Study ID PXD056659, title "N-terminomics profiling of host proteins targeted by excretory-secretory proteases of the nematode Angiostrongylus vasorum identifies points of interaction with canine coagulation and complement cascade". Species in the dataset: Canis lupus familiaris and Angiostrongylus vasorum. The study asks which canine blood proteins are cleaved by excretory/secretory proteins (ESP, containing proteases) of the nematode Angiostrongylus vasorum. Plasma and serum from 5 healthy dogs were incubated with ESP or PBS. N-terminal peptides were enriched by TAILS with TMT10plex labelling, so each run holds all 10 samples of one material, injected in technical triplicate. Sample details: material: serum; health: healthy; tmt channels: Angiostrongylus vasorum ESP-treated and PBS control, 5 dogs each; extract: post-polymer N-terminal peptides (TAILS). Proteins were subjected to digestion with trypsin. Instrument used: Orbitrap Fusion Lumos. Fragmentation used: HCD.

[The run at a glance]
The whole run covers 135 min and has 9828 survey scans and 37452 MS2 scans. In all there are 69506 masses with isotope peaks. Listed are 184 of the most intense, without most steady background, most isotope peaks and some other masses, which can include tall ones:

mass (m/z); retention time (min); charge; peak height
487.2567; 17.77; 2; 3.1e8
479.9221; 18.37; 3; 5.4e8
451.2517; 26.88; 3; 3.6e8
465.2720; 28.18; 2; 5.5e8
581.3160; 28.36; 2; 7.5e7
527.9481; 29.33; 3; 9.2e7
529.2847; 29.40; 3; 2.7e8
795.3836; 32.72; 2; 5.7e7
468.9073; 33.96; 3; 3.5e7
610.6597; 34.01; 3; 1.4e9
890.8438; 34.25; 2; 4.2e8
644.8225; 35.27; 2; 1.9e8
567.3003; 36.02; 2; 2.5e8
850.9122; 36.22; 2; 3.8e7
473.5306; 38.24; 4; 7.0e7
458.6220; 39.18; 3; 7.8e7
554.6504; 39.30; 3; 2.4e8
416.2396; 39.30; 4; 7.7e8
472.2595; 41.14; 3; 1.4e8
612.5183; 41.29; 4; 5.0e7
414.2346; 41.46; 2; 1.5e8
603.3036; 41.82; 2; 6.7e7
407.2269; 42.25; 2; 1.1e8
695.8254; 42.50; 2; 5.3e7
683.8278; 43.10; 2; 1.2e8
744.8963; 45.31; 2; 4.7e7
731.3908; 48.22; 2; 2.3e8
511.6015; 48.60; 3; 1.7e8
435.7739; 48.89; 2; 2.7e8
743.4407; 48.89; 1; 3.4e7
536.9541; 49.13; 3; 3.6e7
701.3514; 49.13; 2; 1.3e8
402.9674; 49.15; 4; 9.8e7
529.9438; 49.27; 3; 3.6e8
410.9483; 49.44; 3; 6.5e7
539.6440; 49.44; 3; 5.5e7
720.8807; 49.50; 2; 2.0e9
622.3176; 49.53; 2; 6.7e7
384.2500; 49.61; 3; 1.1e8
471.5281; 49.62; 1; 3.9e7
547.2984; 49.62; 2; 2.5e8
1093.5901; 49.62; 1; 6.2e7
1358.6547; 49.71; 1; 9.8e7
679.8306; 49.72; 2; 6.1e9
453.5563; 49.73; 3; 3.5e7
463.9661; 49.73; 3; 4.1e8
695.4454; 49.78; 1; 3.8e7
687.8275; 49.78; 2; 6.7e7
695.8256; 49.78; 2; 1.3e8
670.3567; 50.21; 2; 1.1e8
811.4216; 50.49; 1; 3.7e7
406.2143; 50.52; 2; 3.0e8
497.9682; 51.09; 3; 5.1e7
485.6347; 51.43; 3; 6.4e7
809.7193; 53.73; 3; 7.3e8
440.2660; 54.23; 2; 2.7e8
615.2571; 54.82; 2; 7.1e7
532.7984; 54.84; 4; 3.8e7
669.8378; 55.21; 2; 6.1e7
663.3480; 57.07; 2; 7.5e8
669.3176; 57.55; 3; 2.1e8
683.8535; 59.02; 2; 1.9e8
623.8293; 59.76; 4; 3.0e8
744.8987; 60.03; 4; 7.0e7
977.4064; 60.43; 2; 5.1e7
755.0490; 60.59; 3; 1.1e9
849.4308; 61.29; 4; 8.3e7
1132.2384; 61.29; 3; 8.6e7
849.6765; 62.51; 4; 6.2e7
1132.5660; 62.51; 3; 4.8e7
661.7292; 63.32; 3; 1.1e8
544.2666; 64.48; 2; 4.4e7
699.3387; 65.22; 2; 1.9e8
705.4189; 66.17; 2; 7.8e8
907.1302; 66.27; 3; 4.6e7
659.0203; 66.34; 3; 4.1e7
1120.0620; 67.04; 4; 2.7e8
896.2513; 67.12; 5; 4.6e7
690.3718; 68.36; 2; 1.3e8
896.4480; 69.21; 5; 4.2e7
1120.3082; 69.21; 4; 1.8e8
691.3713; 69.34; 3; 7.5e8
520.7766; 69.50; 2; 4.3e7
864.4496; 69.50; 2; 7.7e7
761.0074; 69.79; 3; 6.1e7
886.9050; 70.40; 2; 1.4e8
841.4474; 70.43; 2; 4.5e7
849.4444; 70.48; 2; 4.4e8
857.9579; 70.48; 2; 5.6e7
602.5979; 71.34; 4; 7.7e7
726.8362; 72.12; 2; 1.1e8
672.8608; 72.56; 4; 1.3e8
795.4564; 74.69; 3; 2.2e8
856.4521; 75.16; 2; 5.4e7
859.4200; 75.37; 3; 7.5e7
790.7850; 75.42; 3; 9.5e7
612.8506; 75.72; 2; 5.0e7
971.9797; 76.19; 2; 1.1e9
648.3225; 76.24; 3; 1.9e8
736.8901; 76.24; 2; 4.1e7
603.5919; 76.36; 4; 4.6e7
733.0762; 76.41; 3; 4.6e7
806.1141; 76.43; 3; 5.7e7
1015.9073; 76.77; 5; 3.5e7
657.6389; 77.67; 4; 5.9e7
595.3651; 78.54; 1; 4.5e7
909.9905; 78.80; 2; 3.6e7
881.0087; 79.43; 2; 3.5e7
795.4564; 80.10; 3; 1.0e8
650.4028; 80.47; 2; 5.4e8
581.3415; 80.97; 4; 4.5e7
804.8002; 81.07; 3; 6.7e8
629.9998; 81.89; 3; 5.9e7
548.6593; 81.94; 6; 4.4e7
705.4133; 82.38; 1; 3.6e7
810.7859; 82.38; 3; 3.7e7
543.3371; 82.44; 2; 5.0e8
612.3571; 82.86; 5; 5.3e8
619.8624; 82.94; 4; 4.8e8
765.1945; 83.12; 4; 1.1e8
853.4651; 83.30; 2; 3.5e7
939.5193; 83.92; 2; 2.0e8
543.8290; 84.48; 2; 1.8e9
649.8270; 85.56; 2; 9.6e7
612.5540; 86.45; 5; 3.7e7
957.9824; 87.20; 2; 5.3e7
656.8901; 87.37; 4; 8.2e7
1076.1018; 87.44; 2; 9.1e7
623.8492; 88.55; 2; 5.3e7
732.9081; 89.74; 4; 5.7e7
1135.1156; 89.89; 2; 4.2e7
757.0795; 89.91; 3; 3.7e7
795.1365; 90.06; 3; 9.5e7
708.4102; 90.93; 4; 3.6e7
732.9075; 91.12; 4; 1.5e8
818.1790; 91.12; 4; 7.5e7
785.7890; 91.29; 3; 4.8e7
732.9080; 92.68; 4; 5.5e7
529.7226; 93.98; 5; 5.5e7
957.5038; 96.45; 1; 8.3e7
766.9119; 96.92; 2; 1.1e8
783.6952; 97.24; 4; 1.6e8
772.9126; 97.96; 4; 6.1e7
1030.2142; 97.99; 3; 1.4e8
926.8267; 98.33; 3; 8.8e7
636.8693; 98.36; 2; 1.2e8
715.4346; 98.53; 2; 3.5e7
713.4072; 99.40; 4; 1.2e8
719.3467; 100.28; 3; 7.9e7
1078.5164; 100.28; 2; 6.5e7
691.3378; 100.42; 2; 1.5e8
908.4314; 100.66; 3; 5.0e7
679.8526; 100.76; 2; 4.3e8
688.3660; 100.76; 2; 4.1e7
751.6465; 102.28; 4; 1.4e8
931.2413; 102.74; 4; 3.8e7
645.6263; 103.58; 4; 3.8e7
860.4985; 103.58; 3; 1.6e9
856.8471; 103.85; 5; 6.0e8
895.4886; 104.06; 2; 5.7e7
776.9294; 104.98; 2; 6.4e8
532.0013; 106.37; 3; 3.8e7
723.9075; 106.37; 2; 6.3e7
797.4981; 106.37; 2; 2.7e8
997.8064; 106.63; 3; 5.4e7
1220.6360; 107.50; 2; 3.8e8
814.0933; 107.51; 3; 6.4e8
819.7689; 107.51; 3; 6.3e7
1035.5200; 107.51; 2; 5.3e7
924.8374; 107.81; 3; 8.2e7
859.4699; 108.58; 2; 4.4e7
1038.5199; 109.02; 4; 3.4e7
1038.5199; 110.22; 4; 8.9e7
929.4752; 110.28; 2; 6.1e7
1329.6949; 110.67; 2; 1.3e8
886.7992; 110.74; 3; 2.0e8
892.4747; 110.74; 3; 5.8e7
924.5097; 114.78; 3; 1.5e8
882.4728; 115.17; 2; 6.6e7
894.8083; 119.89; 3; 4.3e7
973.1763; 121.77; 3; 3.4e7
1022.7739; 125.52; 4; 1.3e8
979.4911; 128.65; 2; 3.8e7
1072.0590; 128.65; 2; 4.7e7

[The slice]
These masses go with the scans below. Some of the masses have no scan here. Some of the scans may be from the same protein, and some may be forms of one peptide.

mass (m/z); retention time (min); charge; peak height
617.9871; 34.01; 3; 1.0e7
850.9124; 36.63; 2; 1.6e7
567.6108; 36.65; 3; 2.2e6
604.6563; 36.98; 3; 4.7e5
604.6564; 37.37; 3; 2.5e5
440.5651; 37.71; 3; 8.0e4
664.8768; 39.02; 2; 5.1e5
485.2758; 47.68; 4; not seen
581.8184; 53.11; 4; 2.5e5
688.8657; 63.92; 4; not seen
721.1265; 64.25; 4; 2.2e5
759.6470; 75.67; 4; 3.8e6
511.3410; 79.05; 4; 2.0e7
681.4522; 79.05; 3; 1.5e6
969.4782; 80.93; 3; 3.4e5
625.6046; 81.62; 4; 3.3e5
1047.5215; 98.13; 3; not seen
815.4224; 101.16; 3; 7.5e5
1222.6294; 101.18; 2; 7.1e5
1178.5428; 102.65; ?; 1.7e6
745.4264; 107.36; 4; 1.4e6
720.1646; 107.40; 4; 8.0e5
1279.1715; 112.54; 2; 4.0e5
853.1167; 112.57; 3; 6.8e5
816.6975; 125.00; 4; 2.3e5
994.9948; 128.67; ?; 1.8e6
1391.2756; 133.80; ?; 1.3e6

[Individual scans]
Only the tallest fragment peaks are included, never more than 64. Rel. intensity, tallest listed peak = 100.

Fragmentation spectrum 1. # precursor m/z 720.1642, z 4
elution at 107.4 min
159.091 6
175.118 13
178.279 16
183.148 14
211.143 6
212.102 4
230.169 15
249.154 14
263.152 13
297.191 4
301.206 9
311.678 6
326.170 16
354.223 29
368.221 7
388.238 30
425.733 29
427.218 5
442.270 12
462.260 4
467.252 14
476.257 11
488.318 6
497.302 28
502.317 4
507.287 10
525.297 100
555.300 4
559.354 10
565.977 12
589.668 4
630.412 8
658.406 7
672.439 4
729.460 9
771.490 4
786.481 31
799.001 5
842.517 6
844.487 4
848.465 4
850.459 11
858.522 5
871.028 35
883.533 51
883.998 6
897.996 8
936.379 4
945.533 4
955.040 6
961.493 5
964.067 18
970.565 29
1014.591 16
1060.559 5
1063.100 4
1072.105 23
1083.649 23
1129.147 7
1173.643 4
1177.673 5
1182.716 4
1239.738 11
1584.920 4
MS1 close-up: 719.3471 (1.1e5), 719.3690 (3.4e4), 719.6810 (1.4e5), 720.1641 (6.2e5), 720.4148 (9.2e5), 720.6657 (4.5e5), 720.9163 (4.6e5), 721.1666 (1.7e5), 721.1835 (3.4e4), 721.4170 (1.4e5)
Sequence: [TMT6plex]-ASHPLDTWGSK[TMT6plex]GVLSPGGLASLLR - 99%
Source protein: C4a anaphylatoxin (LOC481722, A0A8P0PB17, Canis lupus)
Peaks accounted for: 159.09 Imm-W | 175.12 y1 | 183.15 PL-28 internal | 211.14 PL internal | 212.10 PGG internal | 230.17 intact tag | 263.15 b3^2+ | 301.21 b1 | 311.68 b4^2+ | 326.17 PLD internal | 368.22 b5^2+ | 388.24 b2 | 425.73 b6^2+ | 427.22 PLDT internal | 442.27 y9^2+ | 467.25 b7-18^2+ | 476.26 b7^2+ | 488.32 y4 | 497.30 a3 | 502.32 GSK[TMT6plex] internal | 507.29 b3-18 | 525.30 b3 | 559.35 y5 | 565.98 b12^3+ | 672.44 y6 | 729.46 y7 | 786.48 y8 | 799.00 y14^2+ | 842.52 y15^2+ | 848.47 b12^2+ | 850.46 b6 | 871.03 y16^2+ | 883.53 y9 | 898.00 b13^2+ | 945.53 b14-18^2+ | 964.07 y17^2+ | 970.57 y10 | 1014.59 y18^2+ | 1063.10 y19-18^2+ | 1072.11 y19^2+ | 1083.65 y11 | 1182.72 y12 | 1239.74 y13

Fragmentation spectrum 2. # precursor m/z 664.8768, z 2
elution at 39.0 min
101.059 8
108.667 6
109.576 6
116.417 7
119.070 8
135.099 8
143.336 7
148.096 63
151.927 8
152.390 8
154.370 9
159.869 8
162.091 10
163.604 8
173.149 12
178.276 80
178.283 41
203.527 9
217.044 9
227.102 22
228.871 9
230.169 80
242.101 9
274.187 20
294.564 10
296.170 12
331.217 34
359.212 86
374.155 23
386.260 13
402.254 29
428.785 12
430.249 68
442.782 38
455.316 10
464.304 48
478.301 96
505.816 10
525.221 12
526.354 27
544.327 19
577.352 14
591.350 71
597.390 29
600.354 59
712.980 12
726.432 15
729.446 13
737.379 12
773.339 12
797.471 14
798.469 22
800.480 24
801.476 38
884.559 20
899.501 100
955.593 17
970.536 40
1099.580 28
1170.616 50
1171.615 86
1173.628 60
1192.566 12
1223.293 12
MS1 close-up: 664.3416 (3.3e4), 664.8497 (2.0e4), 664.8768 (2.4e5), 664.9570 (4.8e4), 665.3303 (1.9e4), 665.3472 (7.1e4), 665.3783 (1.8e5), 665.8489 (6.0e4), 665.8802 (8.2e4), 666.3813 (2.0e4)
Sequence: [TMT6plex]-EAPK[TMT6plex]APEE - 90%
Source protein: C4a anaphylatoxin (LOC481722, A0A8P0PB17, Canis lupus)
Peaks accounted for: 230.17 intact tag | 331.22 a1 | 359.21 b1 | 374.16 y3 | 402.25 a2 | 430.25 b2 | 442.78 b4^2+ | 478.30 b5^2+ | 526.35 APK[TMT6plex] internal | 591.35 b7^2+ | 597.39 APK[TMT6plex]A internal | 884.56 b4 | 899.50 y6 | 955.59 b5 | 970.54 y7

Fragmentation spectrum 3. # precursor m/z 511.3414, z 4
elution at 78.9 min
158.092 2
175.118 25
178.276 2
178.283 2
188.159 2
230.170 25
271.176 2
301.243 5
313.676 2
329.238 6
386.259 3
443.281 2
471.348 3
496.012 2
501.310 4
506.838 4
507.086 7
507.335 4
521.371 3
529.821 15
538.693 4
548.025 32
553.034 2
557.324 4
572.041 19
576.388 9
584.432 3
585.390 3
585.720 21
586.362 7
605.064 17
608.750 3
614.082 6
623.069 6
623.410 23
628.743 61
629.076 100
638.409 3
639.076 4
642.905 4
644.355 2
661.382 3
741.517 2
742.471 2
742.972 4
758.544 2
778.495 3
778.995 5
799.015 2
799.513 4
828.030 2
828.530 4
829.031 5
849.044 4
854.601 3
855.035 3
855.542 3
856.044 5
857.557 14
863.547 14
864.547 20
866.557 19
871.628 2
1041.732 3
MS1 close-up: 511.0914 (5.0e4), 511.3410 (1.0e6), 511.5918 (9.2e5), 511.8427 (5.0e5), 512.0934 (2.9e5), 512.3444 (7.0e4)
Sequence: [TMT6plex]-VGGNSK[TMT6plex]GILK[TMT6plex]ILR - 99%
Source protein: C4a anaphylatoxin (LOC481722, A0A8P0PB17, Canis lupus)
Peaks accounted for: 158.09 y1-17 | 175.12 y1 | 230.17 intact tag | 271.18 y2-17 | 301.24 a1 | 329.24 b1 | 386.26 b2 | 443.28 b3 | 496.01 y9^3+ | 501.31 b6^2+ | 506.84 parent-18^4+ | 507.09 parent-17^4+ | 507.34 parent-17^4+ M+1 | 521.37 y7^2+ | 529.82 b7^2+ | 548.03 b10^3+ | 553.03 y11^3+ | 557.32 b4 | 572.04 y12^3+ | 584.43 ILK[TMT6plex] internal | 585.72 b11^3+ | 586.36 b8^2+ | 623.41 b12^3+ | 642.91 b9^2+ | 644.36 b5 | 741.52 y4-17 | 758.54 y4 | 849.04 y12-17^2+ | 854.60 y5-17 | 857.56 y12^2+ | 871.63 y5 | 1041.73 y7

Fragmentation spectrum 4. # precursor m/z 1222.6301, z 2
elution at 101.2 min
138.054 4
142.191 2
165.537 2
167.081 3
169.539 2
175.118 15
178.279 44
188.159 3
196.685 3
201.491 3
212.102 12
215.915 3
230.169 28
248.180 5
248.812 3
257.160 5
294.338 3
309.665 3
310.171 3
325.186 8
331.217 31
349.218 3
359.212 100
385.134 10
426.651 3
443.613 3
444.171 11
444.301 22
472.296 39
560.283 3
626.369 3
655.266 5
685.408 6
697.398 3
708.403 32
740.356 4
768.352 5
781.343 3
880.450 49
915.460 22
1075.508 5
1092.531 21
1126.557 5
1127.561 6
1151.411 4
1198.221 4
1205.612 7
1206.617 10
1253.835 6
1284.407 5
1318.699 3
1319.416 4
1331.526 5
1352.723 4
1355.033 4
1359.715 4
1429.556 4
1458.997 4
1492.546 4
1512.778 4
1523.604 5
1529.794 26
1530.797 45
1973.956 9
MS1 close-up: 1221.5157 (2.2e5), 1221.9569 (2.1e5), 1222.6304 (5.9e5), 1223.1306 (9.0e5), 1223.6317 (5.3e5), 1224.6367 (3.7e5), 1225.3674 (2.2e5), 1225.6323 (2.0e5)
Sequence: [TMT6plex]-EIPGSSDPNIIPDGDFSSLVR - 99%
Source protein: C4a anaphylatoxin (LOC481722, A0A8P0PB17, Canis lupus)
Peaks accounted for: 175.12 y1 | 212.10 PN internal | 230.17 intact tag | 257.16 y2-17 | 325.19 PNI internal | 331.22 a1 | 359.21 b1 | 385.13 PDGD internal | 444.17 PGSSD internal | 444.30 a2 | 472.30 b2 | 626.37 b4 | 708.40 y6 | 880.45 y8 | 915.46 b7 | 1075.51 y10-17 | 1092.53 y10 | 1126.56 b9 | 1127.56 b9 M+1 | 1205.61 y11 | 1318.70 y12 | 1352.72 b11 | 1512.78 y14-17 | 1529.79 y14 | 1530.80 y14 M+1

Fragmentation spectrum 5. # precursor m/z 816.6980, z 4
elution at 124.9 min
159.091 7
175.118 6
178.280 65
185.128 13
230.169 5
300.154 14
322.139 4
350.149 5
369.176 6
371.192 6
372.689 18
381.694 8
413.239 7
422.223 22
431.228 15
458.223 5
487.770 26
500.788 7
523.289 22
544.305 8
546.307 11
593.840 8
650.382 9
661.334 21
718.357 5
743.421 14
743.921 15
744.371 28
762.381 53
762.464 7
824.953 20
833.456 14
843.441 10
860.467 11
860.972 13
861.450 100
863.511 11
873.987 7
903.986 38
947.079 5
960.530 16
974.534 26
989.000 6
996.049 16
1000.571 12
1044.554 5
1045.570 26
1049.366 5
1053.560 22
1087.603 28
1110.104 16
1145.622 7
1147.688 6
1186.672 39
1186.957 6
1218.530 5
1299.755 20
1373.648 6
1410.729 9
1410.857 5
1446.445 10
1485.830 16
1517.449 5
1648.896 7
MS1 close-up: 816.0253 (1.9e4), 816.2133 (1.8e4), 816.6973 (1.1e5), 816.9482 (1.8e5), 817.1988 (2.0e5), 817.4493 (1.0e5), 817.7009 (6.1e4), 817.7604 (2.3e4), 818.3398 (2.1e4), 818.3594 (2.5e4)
Sequence: [TMT6plex]-STQDTVIALDALSAYWIVSHTTK[TMT6plex]ER - 99%
Source protein: C4a anaphylatoxin (LOC481722, A0A8P0PB17, Canis lupus)
Peaks accounted for: 159.09 Imm-W | 175.12 y1 | 185.13 IA internal | 230.17 intact tag | 300.15 ALD internal | 322.14 SAY internal | 350.15 YW internal | 371.19 ALDA internal | 413.24 IALD internal | 500.79 y6^2+ | 544.31 y7^2+ | 546.31 b3 | 593.84 y8^2+ | 650.38 y9^2+ | 661.33 b4 | 743.42 y10^2+ | 743.92 y10^2+ M+1 | 744.37 b5-18 | 762.38 b5 | 762.46 y4 | 824.95 y11^2+ | 833.46 a6 | 843.44 b6-18 | 860.47 y12^2+ | 860.97 y12^2+ M+1 | 861.45 b6 | 863.51 y5 | 903.99 y13^2+ | 960.53 y14^2+ | 974.53 b7 | 996.05 y15^2+ | 1000.57 y6 | 1044.55 y16-18^2+ | 1045.57 b8 | 1053.56 y16^2+ | 1087.60 y7 | 1110.10 y17^2+ | 1145.62 y18^2+ | 1186.67 y8 | 1299.76 y9 | 1485.83 y10 | 1648.90 y11

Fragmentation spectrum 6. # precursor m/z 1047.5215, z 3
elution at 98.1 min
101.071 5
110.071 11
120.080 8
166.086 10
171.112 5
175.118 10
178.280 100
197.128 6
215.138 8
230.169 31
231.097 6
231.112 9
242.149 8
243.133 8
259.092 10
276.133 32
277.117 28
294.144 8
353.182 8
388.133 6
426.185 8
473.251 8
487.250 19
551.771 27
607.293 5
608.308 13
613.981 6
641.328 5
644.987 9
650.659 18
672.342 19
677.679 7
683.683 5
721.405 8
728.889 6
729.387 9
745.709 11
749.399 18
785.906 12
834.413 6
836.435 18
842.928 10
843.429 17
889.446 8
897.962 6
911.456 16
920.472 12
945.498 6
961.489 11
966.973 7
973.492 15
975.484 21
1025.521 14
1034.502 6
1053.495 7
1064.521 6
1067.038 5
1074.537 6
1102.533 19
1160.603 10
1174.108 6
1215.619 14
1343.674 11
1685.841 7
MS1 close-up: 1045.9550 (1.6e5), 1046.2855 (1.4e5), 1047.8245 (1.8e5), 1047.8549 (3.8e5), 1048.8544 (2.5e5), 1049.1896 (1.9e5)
Sequence: [TMT6plex]-SGFK[Succinyl]SHELQLNNHQVQGLEEELQF - 90%
Source protein: C4a anaphylatoxin (LOC481722, A0A8P0PB17, Canis lupus)
Peaks accounted for: 101.07 Imm-Q | 110.07 Imm-H | 120.08 Imm-F | 166.09 y1 | 171.11 GL internal | 215.14 EL-28 internal | 230.17 intact tag | 231.10 EE-28 internal | 242.15 LQ internal | 243.13 EL internal | 259.09 EE internal | 276.13 y2-18 | 277.12 y2-17 | 294.14 y2 | 388.13 EEE internal | 487.25 b6^2+ | 551.77 b7^2+ | 608.31 b8^2+ | 672.34 b9^2+ | 721.41 a4 | 728.89 b10^2+ | 729.39 b10^2+ M+1 | 749.40 b4 | 785.91 b11^2+ | 834.41 b12-17^2+ | 836.44 b5 | 842.93 b12^2+ | 843.43 b12^2+ M+1 | 911.46 b13^2+ | 945.50 a6 | 966.97 b14-17^2+ | 973.49 b6 | 975.48 b14^2+ | 1074.54 a7 | 1102.53 b7 | 1174.11 b18^2+ | 1215.62 b8 | 1343.67 b9

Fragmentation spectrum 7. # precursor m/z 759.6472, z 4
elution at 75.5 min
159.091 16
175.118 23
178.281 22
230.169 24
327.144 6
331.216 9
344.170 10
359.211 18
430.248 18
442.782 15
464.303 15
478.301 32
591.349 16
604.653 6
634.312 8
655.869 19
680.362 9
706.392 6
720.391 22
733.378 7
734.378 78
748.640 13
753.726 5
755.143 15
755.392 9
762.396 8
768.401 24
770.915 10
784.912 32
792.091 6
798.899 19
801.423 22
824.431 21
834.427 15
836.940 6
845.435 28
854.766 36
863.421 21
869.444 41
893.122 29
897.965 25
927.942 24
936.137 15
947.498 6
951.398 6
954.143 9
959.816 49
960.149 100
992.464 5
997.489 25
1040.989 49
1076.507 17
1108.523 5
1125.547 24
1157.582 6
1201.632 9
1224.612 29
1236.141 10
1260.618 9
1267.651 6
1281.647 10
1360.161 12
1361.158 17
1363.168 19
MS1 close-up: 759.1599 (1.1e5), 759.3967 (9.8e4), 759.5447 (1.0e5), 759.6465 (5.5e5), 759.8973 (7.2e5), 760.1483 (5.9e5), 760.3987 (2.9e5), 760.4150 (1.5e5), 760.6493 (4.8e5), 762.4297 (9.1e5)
Relative to scan 2, this peptide measures about 1706.82 Da heavier. Shared peaks include that scan's b1, b2, b4^2+, b5^2+ and b7^2+.
Sequence: [TMT6plex]-EAPK[TMT6plex]APEEEESRVQYTVC[Carbamidomethyl]IWR - 99%
Source protein: C4a anaphylatoxin (LOC481722, A0A8P0PB17, Canis lupus)
Peaks accounted for: 159.09 Imm-W | 175.12 y1 | 230.17 intact tag | 331.22 a1 | 344.17 y2-17 | 359.21 b1 | 430.25 b2 | 442.78 b4^2+ | 478.30 b5^2+ | 591.35 b7^2+ | 604.65 b12^3+ | 634.31 y4 | 655.87 b8^2+ | 680.36 b14^3+ | 720.39 b9^2+ | 733.38 y5 | 734.38 y11^2+ | 755.14 parent-18^4+ | 755.39 parent-17^4+ | 768.40 b16^3+ | 784.91 b10^2+ | 798.90 y12^2+ | 801.42 b17^3+ | 834.43 y6 | 854.77 b18^3+ | 863.42 y13^2+ | 869.44 y19^3+ | 893.12 y20^3+ | 897.97 b12-17^2+ | 927.94 y14^2+ | 947.50 b13-17^2+ | 992.46 y15^2+ | 997.49 y7 | 1040.99 y16^2+ | 1076.51 y17^2+ | 1108.52 y8-17 | 1125.55 y8 | 1201.63 b17^2+ | 1224.61 y9 | 1281.65 b18^2+

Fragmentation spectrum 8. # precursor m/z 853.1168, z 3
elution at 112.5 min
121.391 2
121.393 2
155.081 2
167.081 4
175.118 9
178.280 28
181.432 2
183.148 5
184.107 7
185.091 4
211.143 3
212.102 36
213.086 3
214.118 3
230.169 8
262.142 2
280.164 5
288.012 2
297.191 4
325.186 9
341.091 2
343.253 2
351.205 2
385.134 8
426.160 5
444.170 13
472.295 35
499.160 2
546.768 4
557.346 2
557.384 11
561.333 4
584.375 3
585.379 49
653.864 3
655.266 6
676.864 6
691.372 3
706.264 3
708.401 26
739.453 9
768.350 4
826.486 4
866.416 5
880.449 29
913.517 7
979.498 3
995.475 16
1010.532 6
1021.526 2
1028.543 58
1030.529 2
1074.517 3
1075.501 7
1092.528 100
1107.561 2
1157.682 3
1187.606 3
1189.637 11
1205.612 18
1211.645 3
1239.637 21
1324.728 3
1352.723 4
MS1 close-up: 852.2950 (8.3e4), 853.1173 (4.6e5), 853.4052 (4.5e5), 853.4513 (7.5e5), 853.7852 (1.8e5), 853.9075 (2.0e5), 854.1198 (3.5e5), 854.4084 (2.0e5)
Relative to scan 4, the neutral mass is about 113.08 Da heavier. The peaks in common include that scan's y1, y6, y8, y10 and y11. Shifted by that mass: that scan's b1 to 472.30 (b2 here), b2 to 585.38 (b3 here), b4 to 739.45 (b5 here), b7 to 1028.54 (b8 here), b9 to 1239.64 (b10 here).
Sequence: [TMT6plex]-LEIPGSSDPNIIPDGDFSSLVR - 99%
Source protein: C4a anaphylatoxin (LOC481722, A0A8P0PB17, Canis lupus)
Peaks accounted for: 155.08 PG internal | 175.12 y1 | 183.15 IP-28 internal | 184.11 PN-28 internal | 185.09 DP-28 internal | 211.14 IP internal | 212.10 PN internal | 213.09 DP internal | 230.17 intact tag | 325.19 PNI internal | 343.25 b1 | 385.13 PDGD internal | 444.17 PGSSD internal | 472.30 b2 | 546.77 y10^2+ | 557.38 a3 | 561.33 y5 | 585.38 b3 | 691.37 y6-17 | 708.40 y6 | 739.45 b5 | 826.49 b6 | 880.45 y8 | 913.52 b7 | 995.48 y9 | 1010.53 b8-18 | 1028.54 b8 | 1074.52 y10-18 | 1075.50 y10-17 | 1092.53 y10 | 1187.61 y11-18 | 1205.61 y11 | 1211.65 a10 | 1239.64 b10 | 1324.73 a11 | 1352.72 b11

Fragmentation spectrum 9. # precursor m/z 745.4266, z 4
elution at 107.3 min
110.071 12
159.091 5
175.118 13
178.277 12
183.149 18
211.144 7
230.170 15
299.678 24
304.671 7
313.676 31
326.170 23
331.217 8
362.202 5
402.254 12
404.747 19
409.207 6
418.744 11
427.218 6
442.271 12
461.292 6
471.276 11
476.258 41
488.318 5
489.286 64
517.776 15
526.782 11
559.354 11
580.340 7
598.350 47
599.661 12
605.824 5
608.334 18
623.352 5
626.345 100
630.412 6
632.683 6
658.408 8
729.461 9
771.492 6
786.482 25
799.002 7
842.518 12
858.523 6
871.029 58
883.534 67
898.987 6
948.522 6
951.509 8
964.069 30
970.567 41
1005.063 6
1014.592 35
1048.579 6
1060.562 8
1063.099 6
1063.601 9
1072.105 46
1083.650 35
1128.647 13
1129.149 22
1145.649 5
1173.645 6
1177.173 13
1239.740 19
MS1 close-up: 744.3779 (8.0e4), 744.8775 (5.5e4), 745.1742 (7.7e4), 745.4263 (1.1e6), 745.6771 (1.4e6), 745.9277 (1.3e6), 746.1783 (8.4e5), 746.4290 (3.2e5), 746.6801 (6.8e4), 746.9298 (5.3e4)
Against scan 1, the neutral mass is about 101.05 Da heavier. Shared peaks include that scan's y11, y13, y14^2+, y15^2+, y16^2+, y17^2+, y18^2+ and y19^2+. Moved by the same mass, divided by the ion's charge: scan 1's b1 to 402.25 (b2 here), b2 to 489.29 (b3 here), b3 to 626.35 (b4 here), b3^2+ to 313.68 (b4^2+ here), b4^2+ to 362.20 (b5^2+ here).
Sequence: [TMT6plex]-TASHPLDTWGSK[TMT6plex]GVLSPGGLASLLR - 99%
Source protein: C4a anaphylatoxin (LOC481722, A0A8P0PB17, Canis lupus)
Peaks accounted for: 110.07 Imm-H | 159.09 Imm-W | 175.12 y1 | 183.15 PL-28 internal | 211.14 PL internal | 230.17 intact tag | 304.67 b4-18^2+ | 313.68 b4^2+ | 326.17 PLD internal | 331.22 b1 | 362.20 b5^2+ | 402.25 b2 | 418.74 b6^2+ | 427.22 PLDT internal | 442.27 y9^2+ | 461.29 a3 | 471.28 b3-18 | 476.26 b7^2+ | 488.32 y4 | 489.29 b3 | 517.78 b8-18^2+ | 526.78 b8^2+ | 559.35 y5 | 598.35 a4 | 599.66 b13^3+ | 608.33 b4-18 | 623.35 y22^4+ | 626.35 b4 | 632.68 b14^3+ | 729.46 y7 | 786.48 y8 | 799.00 y14^2+ | 842.52 y15^2+ | 871.03 y16^2+ | 883.53 y9 | 898.99 b13^2+ | 948.52 b14^2+ | 951.51 b7 | 964.07 y17^2+ | 970.57 y10 | 1005.06 b15^2+ | 1014.59 y18^2+ | 1048.58 b16^2+ | 1063.10 y19-18^2+ | 1063.60 y19-17^2+ | 1072.11 y19^2+ | 1083.65 y11 | 1128.65 y20^2+ | 1129.15 y20^2+ M+1 | 1177.17 y21^2+ | 1239.74 y13

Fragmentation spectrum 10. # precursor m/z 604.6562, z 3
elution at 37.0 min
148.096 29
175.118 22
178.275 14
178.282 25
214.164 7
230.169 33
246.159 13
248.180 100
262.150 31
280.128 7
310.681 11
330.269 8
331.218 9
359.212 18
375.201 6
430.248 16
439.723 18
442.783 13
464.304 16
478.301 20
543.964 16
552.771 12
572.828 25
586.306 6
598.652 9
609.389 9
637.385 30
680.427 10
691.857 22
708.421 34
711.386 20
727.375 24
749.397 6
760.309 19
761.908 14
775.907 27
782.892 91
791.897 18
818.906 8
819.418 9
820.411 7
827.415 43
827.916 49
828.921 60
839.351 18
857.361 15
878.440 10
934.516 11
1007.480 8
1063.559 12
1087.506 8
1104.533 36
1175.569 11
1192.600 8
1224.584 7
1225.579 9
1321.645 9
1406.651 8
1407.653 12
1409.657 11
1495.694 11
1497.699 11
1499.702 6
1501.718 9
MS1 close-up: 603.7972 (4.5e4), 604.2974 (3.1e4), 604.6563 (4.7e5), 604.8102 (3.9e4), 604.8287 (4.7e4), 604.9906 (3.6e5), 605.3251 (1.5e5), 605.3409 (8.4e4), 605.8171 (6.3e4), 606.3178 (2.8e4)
Sequence: [TMT6plex]-EAPK[TMT6plex]APEEE[Dehydrated]ESR - 30% or [TMT6plex]-EAPK[TMT6plex]APE[Dehydrated]EEESR - 30% or [TMT6plex]-EAPK[TMT6plex]APEE[Dehydrated]EESR - 30% or [TMT6plex]-EAPK[TMT6plex]APEEEE[Dehydrated]SR - 5%
The doubt is over which residue is modified.
Source protein: C4a anaphylatoxin (LOC481722, A0A8P0PB17, Canis lupus)
Peaks accounted for (best match): 175.12 y1 | 230.17 intact tag | 262.15 y2 | 331.22 a1 | 359.21 b1 | 430.25 b2 | 442.78 b4^2+ | 478.30 b5^2+ | 598.65 parent-18^3+ | 691.86 y10^2+ | 711.39 b9^2+ | 727.38 y11^2+ | 760.31 y6 | 775.91 b10^2+ | 819.42 b11^2+ | 839.35 y7-18 | 857.36 y7

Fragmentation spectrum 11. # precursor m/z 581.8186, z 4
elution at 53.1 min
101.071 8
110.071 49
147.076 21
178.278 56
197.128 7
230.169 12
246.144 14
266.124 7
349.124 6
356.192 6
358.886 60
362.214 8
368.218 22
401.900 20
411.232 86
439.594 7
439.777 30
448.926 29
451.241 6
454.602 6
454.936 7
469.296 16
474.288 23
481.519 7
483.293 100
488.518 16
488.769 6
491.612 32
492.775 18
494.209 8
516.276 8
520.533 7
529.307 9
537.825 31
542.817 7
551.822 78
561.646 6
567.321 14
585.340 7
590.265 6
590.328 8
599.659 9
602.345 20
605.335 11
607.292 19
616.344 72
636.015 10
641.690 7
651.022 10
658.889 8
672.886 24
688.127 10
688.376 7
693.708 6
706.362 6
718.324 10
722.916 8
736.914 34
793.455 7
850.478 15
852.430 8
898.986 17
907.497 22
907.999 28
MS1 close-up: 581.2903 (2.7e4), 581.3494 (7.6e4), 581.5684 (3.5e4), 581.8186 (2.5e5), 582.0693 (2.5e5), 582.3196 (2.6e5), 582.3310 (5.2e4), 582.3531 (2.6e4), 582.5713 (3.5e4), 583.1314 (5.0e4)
Sequence: [TMT6plex]-SGFK[TMT6plex]SHELQLNNHQVQ - 99%
Source protein: C4a anaphylatoxin (LOC481722, A0A8P0PB17, Canis lupus)
Peaks accounted for: 101.07 Imm-Q | 110.07 Imm-H | 147.08 y1 | 230.17 intact tag | 246.14 y2 | 266.12 HQ internal | 356.19 y3-18 | 368.22 b6^3+ | 411.23 b7^3+ | 439.78 b4^2+ | 448.93 b8^3+ | 474.29 b5-18^2+ | 483.29 b5^2+ | 491.61 b9^3+ | 494.21 NNHQ internal | 529.31 b10^3+ | 542.82 b6-18^2+ | 551.82 b6^2+ | 567.32 b11^3+ | 605.34 b12^3+ | 616.34 b7^2+ | 651.02 b13^3+ | 672.89 b8^2+ | 693.71 b14^3+ | 736.91 b9^2+ | 793.46 b10^2+ | 850.48 b11^2+ | 852.43 y7 | 898.99 b12-17^2+ | 907.50 b12^2+ | 908.00 b12^2+ M+1

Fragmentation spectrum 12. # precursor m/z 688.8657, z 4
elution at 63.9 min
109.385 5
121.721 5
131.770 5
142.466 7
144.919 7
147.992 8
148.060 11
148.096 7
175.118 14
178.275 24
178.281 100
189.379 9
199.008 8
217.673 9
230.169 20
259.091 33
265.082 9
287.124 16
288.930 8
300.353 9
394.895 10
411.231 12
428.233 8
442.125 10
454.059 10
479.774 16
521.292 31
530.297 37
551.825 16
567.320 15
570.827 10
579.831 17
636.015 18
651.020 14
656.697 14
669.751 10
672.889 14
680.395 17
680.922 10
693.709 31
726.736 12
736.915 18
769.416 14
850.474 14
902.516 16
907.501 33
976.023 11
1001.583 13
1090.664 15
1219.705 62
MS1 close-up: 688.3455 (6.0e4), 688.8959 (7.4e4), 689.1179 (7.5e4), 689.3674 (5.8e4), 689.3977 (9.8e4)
Compared with scan 11, this peptide measures about 428.19 Da heavier. Recurring here: that scan's b7^3+, b8^2+, b9^2+, b11^2+, b11^3+, b12^2+, b13^3+ and b14^3+.
Sequence: [TMT6plex]-SGFK[TMT6plex]SHELQLNNHQVQGLEE - 99%
Source protein: C4a anaphylatoxin (LOC481722, A0A8P0PB17, Canis lupus)
Peaks accounted for: 148.06 y1 | 230.17 intact tag | 259.09 y2-18 | 411.23 b7^3+ | 521.29 b3 | 551.83 b6^2+ | 567.32 b11^3+ | 651.02 b13^3+ | 672.89 b8^2+ | 693.71 b14^3+ | 726.74 b15^3+ | 736.92 b9^2+ | 769.42 b16^3+ | 850.47 b11^2+ | 907.50 b12^2+ | 976.02 b13^2+

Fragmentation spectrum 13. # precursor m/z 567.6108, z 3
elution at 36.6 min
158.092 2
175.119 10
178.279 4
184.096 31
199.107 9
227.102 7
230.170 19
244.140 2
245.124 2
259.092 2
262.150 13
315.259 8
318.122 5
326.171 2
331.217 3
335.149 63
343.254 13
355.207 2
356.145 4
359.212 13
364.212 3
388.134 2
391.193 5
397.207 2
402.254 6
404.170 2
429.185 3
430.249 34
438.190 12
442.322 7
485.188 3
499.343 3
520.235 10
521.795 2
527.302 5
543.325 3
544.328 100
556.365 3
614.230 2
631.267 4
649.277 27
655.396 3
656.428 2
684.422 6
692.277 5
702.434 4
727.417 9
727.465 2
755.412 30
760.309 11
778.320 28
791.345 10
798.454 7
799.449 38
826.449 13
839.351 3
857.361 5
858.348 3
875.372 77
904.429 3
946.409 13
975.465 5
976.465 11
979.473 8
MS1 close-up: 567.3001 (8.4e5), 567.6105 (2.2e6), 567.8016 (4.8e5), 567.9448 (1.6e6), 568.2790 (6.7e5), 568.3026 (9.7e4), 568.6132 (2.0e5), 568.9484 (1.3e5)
Compared with scan 7, this peptide measures about 1334.75 Da lighter. Shared peaks include scan 7's b1, b2 and y1.
Sequence: [TMT6plex]-EAPK[Succinyl]APEEEESR - 90%
Source protein: C4a anaphylatoxin (LOC481722, A0A8P0PB17, Canis lupus)
Peaks accounted for: 158.09 y1-17 | 175.12 y1 | 199.11 PE-28 internal | 227.10 PE internal | 230.17 intact tag | 244.14 y2-18 | 245.12 y2-17 | 259.09 EE internal | 262.15 y2 | 326.17 PK[Succinyl] internal | 331.22 a1 | 356.15 PEE internal | 359.21 b1 | 388.13 EEE internal | 391.19 y3 | 397.21 APK[Succinyl] internal | 402.25 a2 | 429.19 y7-18^2+ | 430.25 b2 | 438.19 y7^2+ | 485.19 PEEE internal | 520.24 y4 | 527.30 b3 | 614.23 PEEEE internal | 631.27 y5-18 | 649.28 y5 | 727.42 a4 | 755.41 b4 | 760.31 y6-18 | 778.32 y6 | 798.45 a5 | 826.45 b5 | 857.36 y7-18 | 858.35 y7-17 | 875.37 y7 | 946.41 y8

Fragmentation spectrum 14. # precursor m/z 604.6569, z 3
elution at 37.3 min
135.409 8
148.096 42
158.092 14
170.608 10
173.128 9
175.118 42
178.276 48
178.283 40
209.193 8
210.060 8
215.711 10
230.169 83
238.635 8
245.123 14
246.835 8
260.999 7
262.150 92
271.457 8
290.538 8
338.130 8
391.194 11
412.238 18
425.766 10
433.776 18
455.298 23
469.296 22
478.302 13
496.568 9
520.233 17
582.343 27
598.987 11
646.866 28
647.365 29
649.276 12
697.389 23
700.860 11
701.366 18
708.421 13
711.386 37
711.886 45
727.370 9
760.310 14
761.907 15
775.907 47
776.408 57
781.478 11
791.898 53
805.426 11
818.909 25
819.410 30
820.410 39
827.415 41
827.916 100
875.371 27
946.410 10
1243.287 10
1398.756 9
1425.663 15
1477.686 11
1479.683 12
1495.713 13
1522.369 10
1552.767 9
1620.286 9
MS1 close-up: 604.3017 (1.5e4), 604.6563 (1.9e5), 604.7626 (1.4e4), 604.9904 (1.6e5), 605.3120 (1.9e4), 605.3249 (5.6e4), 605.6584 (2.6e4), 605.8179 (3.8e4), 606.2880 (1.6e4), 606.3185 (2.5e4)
Against scan 13, the neutral mass is about 111.14 Da heavier. Shared peaks include scan 13's y1, y2, y3, y4, y5, y7 and y8.
Sequence: [TMT6plex]-E[Dehydrated]APK[TMT6plex]APEEEESR - 85%
Source protein: C4a anaphylatoxin (LOC481722, A0A8P0PB17, Canis lupus)
Peaks accounted for: 158.09 y1-17 | 175.12 y1 | 230.17 intact tag | 245.12 y2-17 | 262.15 y2 | 391.19 y3 | 412.24 b2 | 433.78 b4^2+ | 469.30 b5^2+ | 520.23 y4 | 582.34 b7^2+ | 646.87 b8^2+ | 647.37 b8^2+ M+1 | 649.28 y5 | 700.86 y10^2+ | 701.37 y10^2+ M+1 | 711.39 b9^2+ | 711.89 b9^2+ M+1 | 727.37 y11-18^2+ | 760.31 y6-18 | 775.91 b10^2+ | 776.41 b10^2+ M+1 | 875.37 y7 | 946.41 y8

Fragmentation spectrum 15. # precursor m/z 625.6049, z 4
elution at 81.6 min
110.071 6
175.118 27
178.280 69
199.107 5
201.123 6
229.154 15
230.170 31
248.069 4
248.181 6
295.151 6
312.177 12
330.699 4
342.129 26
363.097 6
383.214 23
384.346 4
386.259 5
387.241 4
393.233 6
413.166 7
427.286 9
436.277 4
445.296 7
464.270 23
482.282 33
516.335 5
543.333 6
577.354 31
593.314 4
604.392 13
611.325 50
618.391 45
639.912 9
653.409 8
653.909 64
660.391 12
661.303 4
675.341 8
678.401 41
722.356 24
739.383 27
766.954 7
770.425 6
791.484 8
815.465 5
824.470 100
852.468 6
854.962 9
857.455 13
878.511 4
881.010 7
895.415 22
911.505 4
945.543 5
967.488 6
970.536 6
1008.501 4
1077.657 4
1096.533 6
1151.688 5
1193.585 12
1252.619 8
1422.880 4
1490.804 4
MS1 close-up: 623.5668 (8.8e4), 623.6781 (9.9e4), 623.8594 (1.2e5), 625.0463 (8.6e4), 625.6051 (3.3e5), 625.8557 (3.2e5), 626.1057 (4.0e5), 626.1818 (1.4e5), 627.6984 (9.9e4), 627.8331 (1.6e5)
Sequence: [TMT6plex]-YALTLSK[TMT6plex]APEDLQEVAHR - 99%
Source protein: C4a anaphylatoxin (LOC481722, A0A8P0PB17, Canis lupus)
Peaks accounted for: 110.07 Imm-H | 175.12 y1 | 201.12 LS internal | 230.17 intact tag | 295.15 y2-17 | 312.18 y2 | 342.13 PED internal | 383.21 y3 | 393.23 b1 | 413.17 APED internal | 427.29 SK[TMT6plex]-18 internal | 436.28 a2 | 445.30 SK[TMT6plex] internal | 464.27 b2 | 482.28 y4 | 516.34 SK[TMT6plex]A internal | 577.35 b3 | 593.31 y5-18 | 611.33 y5 | 618.39 b7^2+ | 653.91 b8^2+ | 660.39 b4-18 | 678.40 b4 | 722.36 y6-17 | 739.38 y6 | 766.95 b10^2+ | 791.48 b5 | 815.47 b11-18^2+ | 824.47 b11^2+ | 852.47 y7 | 854.96 y13^2+ | 878.51 b6 | 881.01 b12^2+ | 911.51 y14^2+ | 967.49 y8 | 1096.53 y9 | 1193.59 y10

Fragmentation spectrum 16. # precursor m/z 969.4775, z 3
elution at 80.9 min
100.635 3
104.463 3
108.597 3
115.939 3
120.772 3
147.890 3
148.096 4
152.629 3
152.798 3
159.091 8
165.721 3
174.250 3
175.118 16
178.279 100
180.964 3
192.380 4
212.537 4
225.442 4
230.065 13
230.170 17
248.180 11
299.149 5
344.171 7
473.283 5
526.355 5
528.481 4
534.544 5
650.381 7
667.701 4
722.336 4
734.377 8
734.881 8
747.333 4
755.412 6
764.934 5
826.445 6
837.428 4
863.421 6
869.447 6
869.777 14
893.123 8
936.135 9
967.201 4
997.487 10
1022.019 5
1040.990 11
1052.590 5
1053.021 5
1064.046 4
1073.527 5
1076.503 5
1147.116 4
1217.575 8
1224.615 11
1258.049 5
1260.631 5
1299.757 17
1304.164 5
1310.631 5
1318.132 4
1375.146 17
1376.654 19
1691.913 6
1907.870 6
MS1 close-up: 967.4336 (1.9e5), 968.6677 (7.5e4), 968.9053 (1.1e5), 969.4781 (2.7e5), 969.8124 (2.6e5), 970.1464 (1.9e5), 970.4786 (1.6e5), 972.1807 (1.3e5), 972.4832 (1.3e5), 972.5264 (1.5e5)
Sequence: [TMT6plex]-EAPK[Succinyl]APEEEESRVQYTVC[Carbamidomethyl]IWR - 40%
Source protein: C4a anaphylatoxin (LOC481722, A0A8P0PB17, Canis lupus), if the peptide is right
Peaks accounted for: 159.09 Imm-W | 175.12 y1 | 230.17 intact tag | 344.17 y2-17 | 734.38 y11^2+ | 734.88 y11^2+ M+1 | 755.41 b4 | 826.45 b5 | 863.42 y13^2+ | 997.49 y7 | 1040.99 y16^2+ | 1076.50 y17^2+ | 1224.62 y9 | 1310.63 b9

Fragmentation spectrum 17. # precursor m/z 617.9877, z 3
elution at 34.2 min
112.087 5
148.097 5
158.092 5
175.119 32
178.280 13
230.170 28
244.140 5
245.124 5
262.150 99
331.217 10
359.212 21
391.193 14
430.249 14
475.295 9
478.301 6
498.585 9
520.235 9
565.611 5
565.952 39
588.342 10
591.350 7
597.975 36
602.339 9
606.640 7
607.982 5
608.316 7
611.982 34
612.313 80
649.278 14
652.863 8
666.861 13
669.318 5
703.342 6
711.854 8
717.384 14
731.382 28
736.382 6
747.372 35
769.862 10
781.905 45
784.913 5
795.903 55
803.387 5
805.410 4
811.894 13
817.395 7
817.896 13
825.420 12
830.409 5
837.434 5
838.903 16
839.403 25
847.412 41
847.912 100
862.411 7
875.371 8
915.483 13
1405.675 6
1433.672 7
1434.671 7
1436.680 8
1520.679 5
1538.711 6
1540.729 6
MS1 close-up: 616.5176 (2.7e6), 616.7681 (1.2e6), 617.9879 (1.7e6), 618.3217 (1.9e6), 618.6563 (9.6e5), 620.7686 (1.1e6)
Sequence: unidentified

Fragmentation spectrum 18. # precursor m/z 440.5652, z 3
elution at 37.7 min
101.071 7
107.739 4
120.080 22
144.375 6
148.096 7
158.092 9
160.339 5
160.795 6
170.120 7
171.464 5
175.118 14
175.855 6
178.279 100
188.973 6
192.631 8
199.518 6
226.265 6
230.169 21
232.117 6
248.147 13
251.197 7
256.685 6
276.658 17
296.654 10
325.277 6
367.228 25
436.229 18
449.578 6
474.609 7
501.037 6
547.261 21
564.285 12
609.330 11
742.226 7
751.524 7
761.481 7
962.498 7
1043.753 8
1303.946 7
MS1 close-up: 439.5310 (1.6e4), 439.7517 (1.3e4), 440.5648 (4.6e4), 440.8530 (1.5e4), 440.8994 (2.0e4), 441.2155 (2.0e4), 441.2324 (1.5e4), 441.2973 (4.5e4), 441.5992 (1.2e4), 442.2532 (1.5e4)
Sequence: [TMT6plex]-HQGGFQGGFR - 99%
Source protein: C4a anaphylatoxin (LOC481722, A0A8P0PB17, Canis lupus)
Peaks accounted for: 101.07 Imm-Q | 120.08 Imm-F | 158.09 y1-17 | 175.12 y1 | 230.17 intact tag | 248.15 b2^2+ | 276.66 b3^2+ | 296.65 b4-17^2+ | 367.23 b1 | 436.23 y4 | 547.26 y5-17 | 564.29 y5 | 609.33 b4

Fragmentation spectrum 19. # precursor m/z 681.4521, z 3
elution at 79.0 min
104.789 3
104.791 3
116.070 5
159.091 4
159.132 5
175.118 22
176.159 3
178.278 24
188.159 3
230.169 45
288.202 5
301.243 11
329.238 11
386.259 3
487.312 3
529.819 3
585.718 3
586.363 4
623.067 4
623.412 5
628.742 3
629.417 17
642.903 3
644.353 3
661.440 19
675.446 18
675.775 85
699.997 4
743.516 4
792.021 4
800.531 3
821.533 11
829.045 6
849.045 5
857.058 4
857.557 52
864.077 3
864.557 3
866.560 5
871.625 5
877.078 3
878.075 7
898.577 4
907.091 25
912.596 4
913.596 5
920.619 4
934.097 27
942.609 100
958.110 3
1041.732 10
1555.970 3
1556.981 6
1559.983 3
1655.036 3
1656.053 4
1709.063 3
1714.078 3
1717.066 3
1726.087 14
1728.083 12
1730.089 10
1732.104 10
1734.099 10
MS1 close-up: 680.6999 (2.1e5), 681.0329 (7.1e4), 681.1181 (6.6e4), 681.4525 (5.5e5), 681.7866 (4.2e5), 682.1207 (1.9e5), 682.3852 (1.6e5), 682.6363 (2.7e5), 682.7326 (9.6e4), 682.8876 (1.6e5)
The same neutral mass as scan 3, in a different charge state and at about the same time. Recurring here: that scan's b5, b7^2+, b8^2+, b9^2+, y1, y5, y7 and y12^2+.
Sequence: [TMT6plex]-VGGNSK[TMT6plex]GILK[TMT6plex]ILR - 99%
Source protein: C4a anaphylatoxin (LOC481722, A0A8P0PB17, Canis lupus)
Peaks accounted for: 175.12 y1 | 230.17 intact tag | 288.20 y2 | 301.24 a1 | 329.24 b1 | 386.26 b2 | 529.82 b7^2+ | 586.36 b8^2+ | 642.90 b9^2+ | 644.35 b5 | 675.45 parent-18^3+ | 675.78 parent-17^3+ | 700.00 y8^2+ | 743.52 y9^2+ | 792.02 y10-17^2+ | 800.53 y10^2+ | 821.53 b10^2+ | 829.05 y11^2+ | 849.05 y12-17^2+ | 857.56 y12^2+ | 871.63 y5 | 878.08 b11^2+ | 1041.73 y7

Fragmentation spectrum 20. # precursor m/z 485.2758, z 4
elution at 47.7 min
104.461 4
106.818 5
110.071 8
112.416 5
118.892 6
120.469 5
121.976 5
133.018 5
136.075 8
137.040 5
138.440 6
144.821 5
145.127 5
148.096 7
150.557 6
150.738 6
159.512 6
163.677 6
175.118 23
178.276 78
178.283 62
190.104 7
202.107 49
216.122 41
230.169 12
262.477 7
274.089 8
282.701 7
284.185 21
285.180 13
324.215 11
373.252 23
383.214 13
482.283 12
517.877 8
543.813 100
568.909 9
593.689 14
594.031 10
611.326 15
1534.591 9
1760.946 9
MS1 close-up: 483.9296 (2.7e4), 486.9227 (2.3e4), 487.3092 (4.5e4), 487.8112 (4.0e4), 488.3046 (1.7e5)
Relative to scan 15, this peptide measures about 561.32 Da lighter. Recurring here: scan 15's y1, y3, y4 and y5. Moved by the same mass, divided by the ion's charge: that scan's b8^2+ to 373.25 (b3^2+ here), b11^2+ to 543.81 (b6^2+ here).
Sequence: [TMT6plex]-SK[TMT6plex]APEDLQEVAHR - 99%
Source protein: C4a anaphylatoxin (LOC481722, A0A8P0PB17, Canis lupus)
Peaks accounted for: 110.07 Imm-H | 175.12 y1 | 230.17 intact tag | 373.25 b3^2+ | 383.21 y3 | 482.28 y4 | 543.81 b6^2+ | 611.33 y5

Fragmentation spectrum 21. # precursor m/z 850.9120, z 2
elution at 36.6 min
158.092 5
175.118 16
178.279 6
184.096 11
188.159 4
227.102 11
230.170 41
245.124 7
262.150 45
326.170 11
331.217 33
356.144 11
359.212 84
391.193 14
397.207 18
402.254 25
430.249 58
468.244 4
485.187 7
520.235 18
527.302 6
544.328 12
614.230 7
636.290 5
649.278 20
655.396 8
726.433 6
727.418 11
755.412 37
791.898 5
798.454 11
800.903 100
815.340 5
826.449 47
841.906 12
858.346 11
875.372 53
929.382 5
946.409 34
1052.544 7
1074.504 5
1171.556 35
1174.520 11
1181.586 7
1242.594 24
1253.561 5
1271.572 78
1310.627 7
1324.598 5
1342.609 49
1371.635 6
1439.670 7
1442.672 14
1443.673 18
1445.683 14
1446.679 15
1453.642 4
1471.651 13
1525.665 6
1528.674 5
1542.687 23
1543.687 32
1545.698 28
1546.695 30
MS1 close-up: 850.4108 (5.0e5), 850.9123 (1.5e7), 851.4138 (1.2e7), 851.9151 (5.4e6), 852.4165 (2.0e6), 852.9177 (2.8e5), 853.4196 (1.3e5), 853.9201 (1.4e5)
The same neutral mass as scan 13, in a different charge state and at about the same time. Recurring here: that scan's b5, y1, y2, y3, y4, y5, y7 and y8.
Sequence: [TMT6plex]-EAPK[Succinyl]APEEEESR - 90%
Source protein: C4a anaphylatoxin (LOC481722, A0A8P0PB17, Canis lupus)
Peaks accounted for: 158.09 y1-17 | 175.12 y1 | 227.10 PE internal | 230.17 intact tag | 245.12 y2-17 | 262.15 y2 | 326.17 PK[Succinyl] internal | 331.22 a1 | 356.14 PEE internal | 359.21 b1 | 391.19 y3 | 397.21 APK[Succinyl] internal | 402.25 a2 | 430.25 b2 | 468.24 APK[Succinyl]A internal | 485.19 PEEE internal | 520.24 y4 | 527.30 b3 | 614.23 PEEEE internal | 636.29 y10^2+ | 649.28 y5 | 727.42 a4 | 755.41 b4 | 798.45 a5 | 826.45 b5 | 841.91 parent-18^2+ | 858.35 y7-17 | 875.37 y7 | 929.38 y8-17 | 946.41 y8 | 1052.54 b7 | 1174.52 y9 | 1181.59 b8 | 1253.56 y10-18 | 1271.57 y10 | 1310.63 b9 | 1324.60 y11-18 | 1342.61 y11 | 1439.67 b10

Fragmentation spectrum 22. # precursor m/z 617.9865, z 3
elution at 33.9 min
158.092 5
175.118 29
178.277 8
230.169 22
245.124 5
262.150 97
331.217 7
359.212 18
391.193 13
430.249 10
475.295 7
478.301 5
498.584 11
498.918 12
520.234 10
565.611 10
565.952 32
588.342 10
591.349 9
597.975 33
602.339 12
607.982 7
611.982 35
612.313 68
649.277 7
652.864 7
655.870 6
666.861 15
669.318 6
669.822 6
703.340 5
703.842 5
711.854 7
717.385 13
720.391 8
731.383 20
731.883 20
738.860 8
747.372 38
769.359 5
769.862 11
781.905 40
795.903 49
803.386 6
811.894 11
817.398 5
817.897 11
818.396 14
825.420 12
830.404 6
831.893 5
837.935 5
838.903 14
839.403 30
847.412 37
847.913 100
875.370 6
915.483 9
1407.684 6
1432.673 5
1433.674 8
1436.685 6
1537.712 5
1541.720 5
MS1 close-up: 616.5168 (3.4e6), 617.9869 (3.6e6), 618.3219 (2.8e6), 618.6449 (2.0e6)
Compared with scan 14, the neutral mass is about 39.99 Da heavier. The peaks in common include that scan's y1, y2, y3 and y4. Shifted by that mass, divided by the ion's charge: scan 14's b8^2+ to 666.86, b9^2+ to 731.38, b10^2+ to 795.90.
Sequence: [TMT6plex]-EAPK[TMT6plex]APEEEESR, carrying a sodium ion in place of a proton (+21.982 Da) at an undetermined site - 90%
Source protein: C4a anaphylatoxin (LOC481722, A0A8P0PB17, Canis lupus)
Peaks accounted for: 158.09 y1-17 | 175.12 y1 | 230.17 intact tag | 245.12 y2-17 | 262.15 y2 | 331.22 a1 | 359.21 b1 | 391.19 y3 | 430.25 b2 | 478.30 b5^2+ | 498.58 y11^3+ | 498.92 y11^3+ M+1 | 520.23 y4 | 591.35 b7^2+ | 611.98 parent-18^3+ | 612.31 parent-17^3+ | 666.86 b8^2+ | 703.34 y10-17^2+ | 703.84 y10-17^2+ M+1 | 711.85 y10^2+ | 731.38 b9^2+ | 731.88 b9^2+ M+1 | 738.86 y11-17^2+ | 747.37 y11^2+ | 795.90 b10^2+

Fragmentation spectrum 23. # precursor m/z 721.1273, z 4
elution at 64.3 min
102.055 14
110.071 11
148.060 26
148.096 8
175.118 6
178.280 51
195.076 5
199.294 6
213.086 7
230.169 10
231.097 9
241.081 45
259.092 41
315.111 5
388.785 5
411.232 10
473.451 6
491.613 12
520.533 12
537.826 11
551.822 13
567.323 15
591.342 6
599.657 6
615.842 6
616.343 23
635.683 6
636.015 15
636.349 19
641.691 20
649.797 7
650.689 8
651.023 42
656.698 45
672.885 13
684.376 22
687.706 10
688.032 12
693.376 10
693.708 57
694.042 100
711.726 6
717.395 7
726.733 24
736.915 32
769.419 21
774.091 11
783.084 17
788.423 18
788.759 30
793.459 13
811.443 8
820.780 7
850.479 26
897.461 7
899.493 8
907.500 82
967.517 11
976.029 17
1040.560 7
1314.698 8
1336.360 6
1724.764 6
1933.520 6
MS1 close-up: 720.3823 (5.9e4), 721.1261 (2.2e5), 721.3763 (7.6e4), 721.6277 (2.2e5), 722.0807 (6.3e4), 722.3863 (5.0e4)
Compared with scan 12, this peptide measures about 129.05 Da heavier. Shared peaks include scan 12's b11^3+, b12^2+, b13^2+, b13^3+, b14^3+, b15^3+, b16^3+ and y1.
Sequence: [TMT6plex]-SGFK[TMT6plex]SHELQLNNHQVQGLEEE - 99%
Source protein: C4a anaphylatoxin (LOC481722, A0A8P0PB17, Canis lupus)
Peaks accounted for: 102.06 Imm-E | 110.07 Imm-H | 148.06 y1 | 230.17 intact tag | 259.09 y2-18 | 411.23 b7^3+ | 491.61 b9^3+ | 551.82 b6^2+ | 567.32 b11^3+ | 616.34 b7^2+ | 651.02 b13^3+ | 672.89 b8^2+ | 693.71 b14^3+ | 694.04 b14^3+ M+1 | 726.73 b15^3+ | 736.92 b9^2+ | 769.42 b16^3+ | 788.42 b17^3+ | 788.76 b17^3+ M+1 | 793.46 b10^2+ | 850.48 b11^2+ | 907.50 b12^2+ | 967.52 b13-17^2+ | 976.03 b13^2+

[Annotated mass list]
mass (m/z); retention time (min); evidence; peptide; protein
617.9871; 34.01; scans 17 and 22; [TMT6plex]-EAPK[TMT6plex]APEEEESR with a sodium ion in place of a proton (+21.982 Da) (unlocalised); C4a anaphylatoxin (A0A8P0PB17)
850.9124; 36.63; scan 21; [TMT6plex]-EAPK[Succinyl]APEEEESR; C4a anaphylatoxin (A0A8P0PB17)
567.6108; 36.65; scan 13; [TMT6plex]-EAPK[Succinyl]APEEEESR; C4a anaphylatoxin (A0A8P0PB17)
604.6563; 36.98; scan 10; [TMT6plex]-EAPK[TMT6plex]APEEE[Dehydrated]ESR (site uncertain); C4a anaphylatoxin (A0A8P0PB17)
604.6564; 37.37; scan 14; [TMT6plex]-E[Dehydrated]APK[TMT6plex]APEEEESR; C4a anaphylatoxin (A0A8P0PB17)
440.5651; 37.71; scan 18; [TMT6plex]-HQGGFQGGFR; C4a anaphylatoxin (A0A8P0PB17)
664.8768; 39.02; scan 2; [TMT6plex]-EAPK[TMT6plex]APEE; C4a anaphylatoxin (A0A8P0PB17)
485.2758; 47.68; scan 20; [TMT6plex]-SK[TMT6plex]APEDLQEVAHR; C4a anaphylatoxin (A0A8P0PB17)
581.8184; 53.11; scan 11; [TMT6plex]-SGFK[TMT6plex]SHELQLNNHQVQ; C4a anaphylatoxin (A0A8P0PB17)
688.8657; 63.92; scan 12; [TMT6plex]-SGFK[TMT6plex]SHELQLNNHQVQGLEE; C4a anaphylatoxin (A0A8P0PB17)
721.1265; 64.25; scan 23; [TMT6plex]-SGFK[TMT6plex]SHELQLNNHQVQGLEEE; C4a anaphylatoxin (A0A8P0PB17)
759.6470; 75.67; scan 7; [TMT6plex]-EAPK[TMT6plex]APEEEESRVQYTVC[Carbamidomethyl]IWR; C4a anaphylatoxin (A0A8P0PB17)
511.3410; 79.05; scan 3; [TMT6plex]-VGGNSK[TMT6plex]GILK[TMT6plex]ILR; C4a anaphylatoxin (A0A8P0PB17)
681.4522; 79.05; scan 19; [TMT6plex]-VGGNSK[TMT6plex]GILK[TMT6plex]ILR; C4a anaphylatoxin (A0A8P0PB17)
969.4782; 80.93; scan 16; [TMT6plex]-EAPK[Succinyl]APEEEESRVQYTVC[Carbamidomethyl]IWR (only a guess); C4a anaphylatoxin (A0A8P0PB17), if the peptide is right
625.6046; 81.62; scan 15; [TMT6plex]-YALTLSK[TMT6plex]APEDLQEVAHR; C4a anaphylatoxin (A0A8P0PB17)
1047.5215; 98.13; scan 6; [TMT6plex]-SGFK[Succinyl]SHELQLNNHQVQGLEEELQF; C4a anaphylatoxin (A0A8P0PB17)
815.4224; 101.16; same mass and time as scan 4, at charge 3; [TMT6plex]-EIPGSSDPNIIPDGDFSSLVR; C4a anaphylatoxin (A0A8P0PB17)
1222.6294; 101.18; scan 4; [TMT6plex]-EIPGSSDPNIIPDGDFSSLVR; C4a anaphylatoxin (A0A8P0PB17)
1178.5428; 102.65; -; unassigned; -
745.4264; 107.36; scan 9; [TMT6plex]-TASHPLDTWGSK[TMT6plex]GVLSPGGLASLLR; C4a anaphylatoxin (A0A8P0PB17)
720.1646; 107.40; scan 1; [TMT6plex]-ASHPLDTWGSK[TMT6plex]GVLSPGGLASLLR; C4a anaphylatoxin (A0A8P0PB17)
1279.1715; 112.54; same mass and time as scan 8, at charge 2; [TMT6plex]-LEIPGSSDPNIIPDGDFSSLVR; C4a anaphylatoxin (A0A8P0PB17)
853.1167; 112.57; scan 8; [TMT6plex]-LEIPGSSDPNIIPDGDFSSLVR; C4a anaphylatoxin (A0A8P0PB17)
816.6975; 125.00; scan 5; [TMT6plex]-STQDTVIALDALSAYWIVSHTTK[TMT6plex]ER; C4a anaphylatoxin (A0A8P0PB17)
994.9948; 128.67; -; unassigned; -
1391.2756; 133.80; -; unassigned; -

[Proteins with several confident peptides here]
- Scans 1, 2, 3, 4, 5, 6, 7, 8, 9, 10, 11, 12, 13, 14, 15, 18, 19, 20, 21, 22 and 23: 16 peptides of C4a anaphylatoxin (LOC481722, A0A8P0PB17, Canis lupus). These scans cover residues 1112-1133, 1135-1159, 1352-1369, 1445-1479, 1491-1514, 1524-1536 and 1608-1628 of its 1898 residues. Scan 16 may belong here too.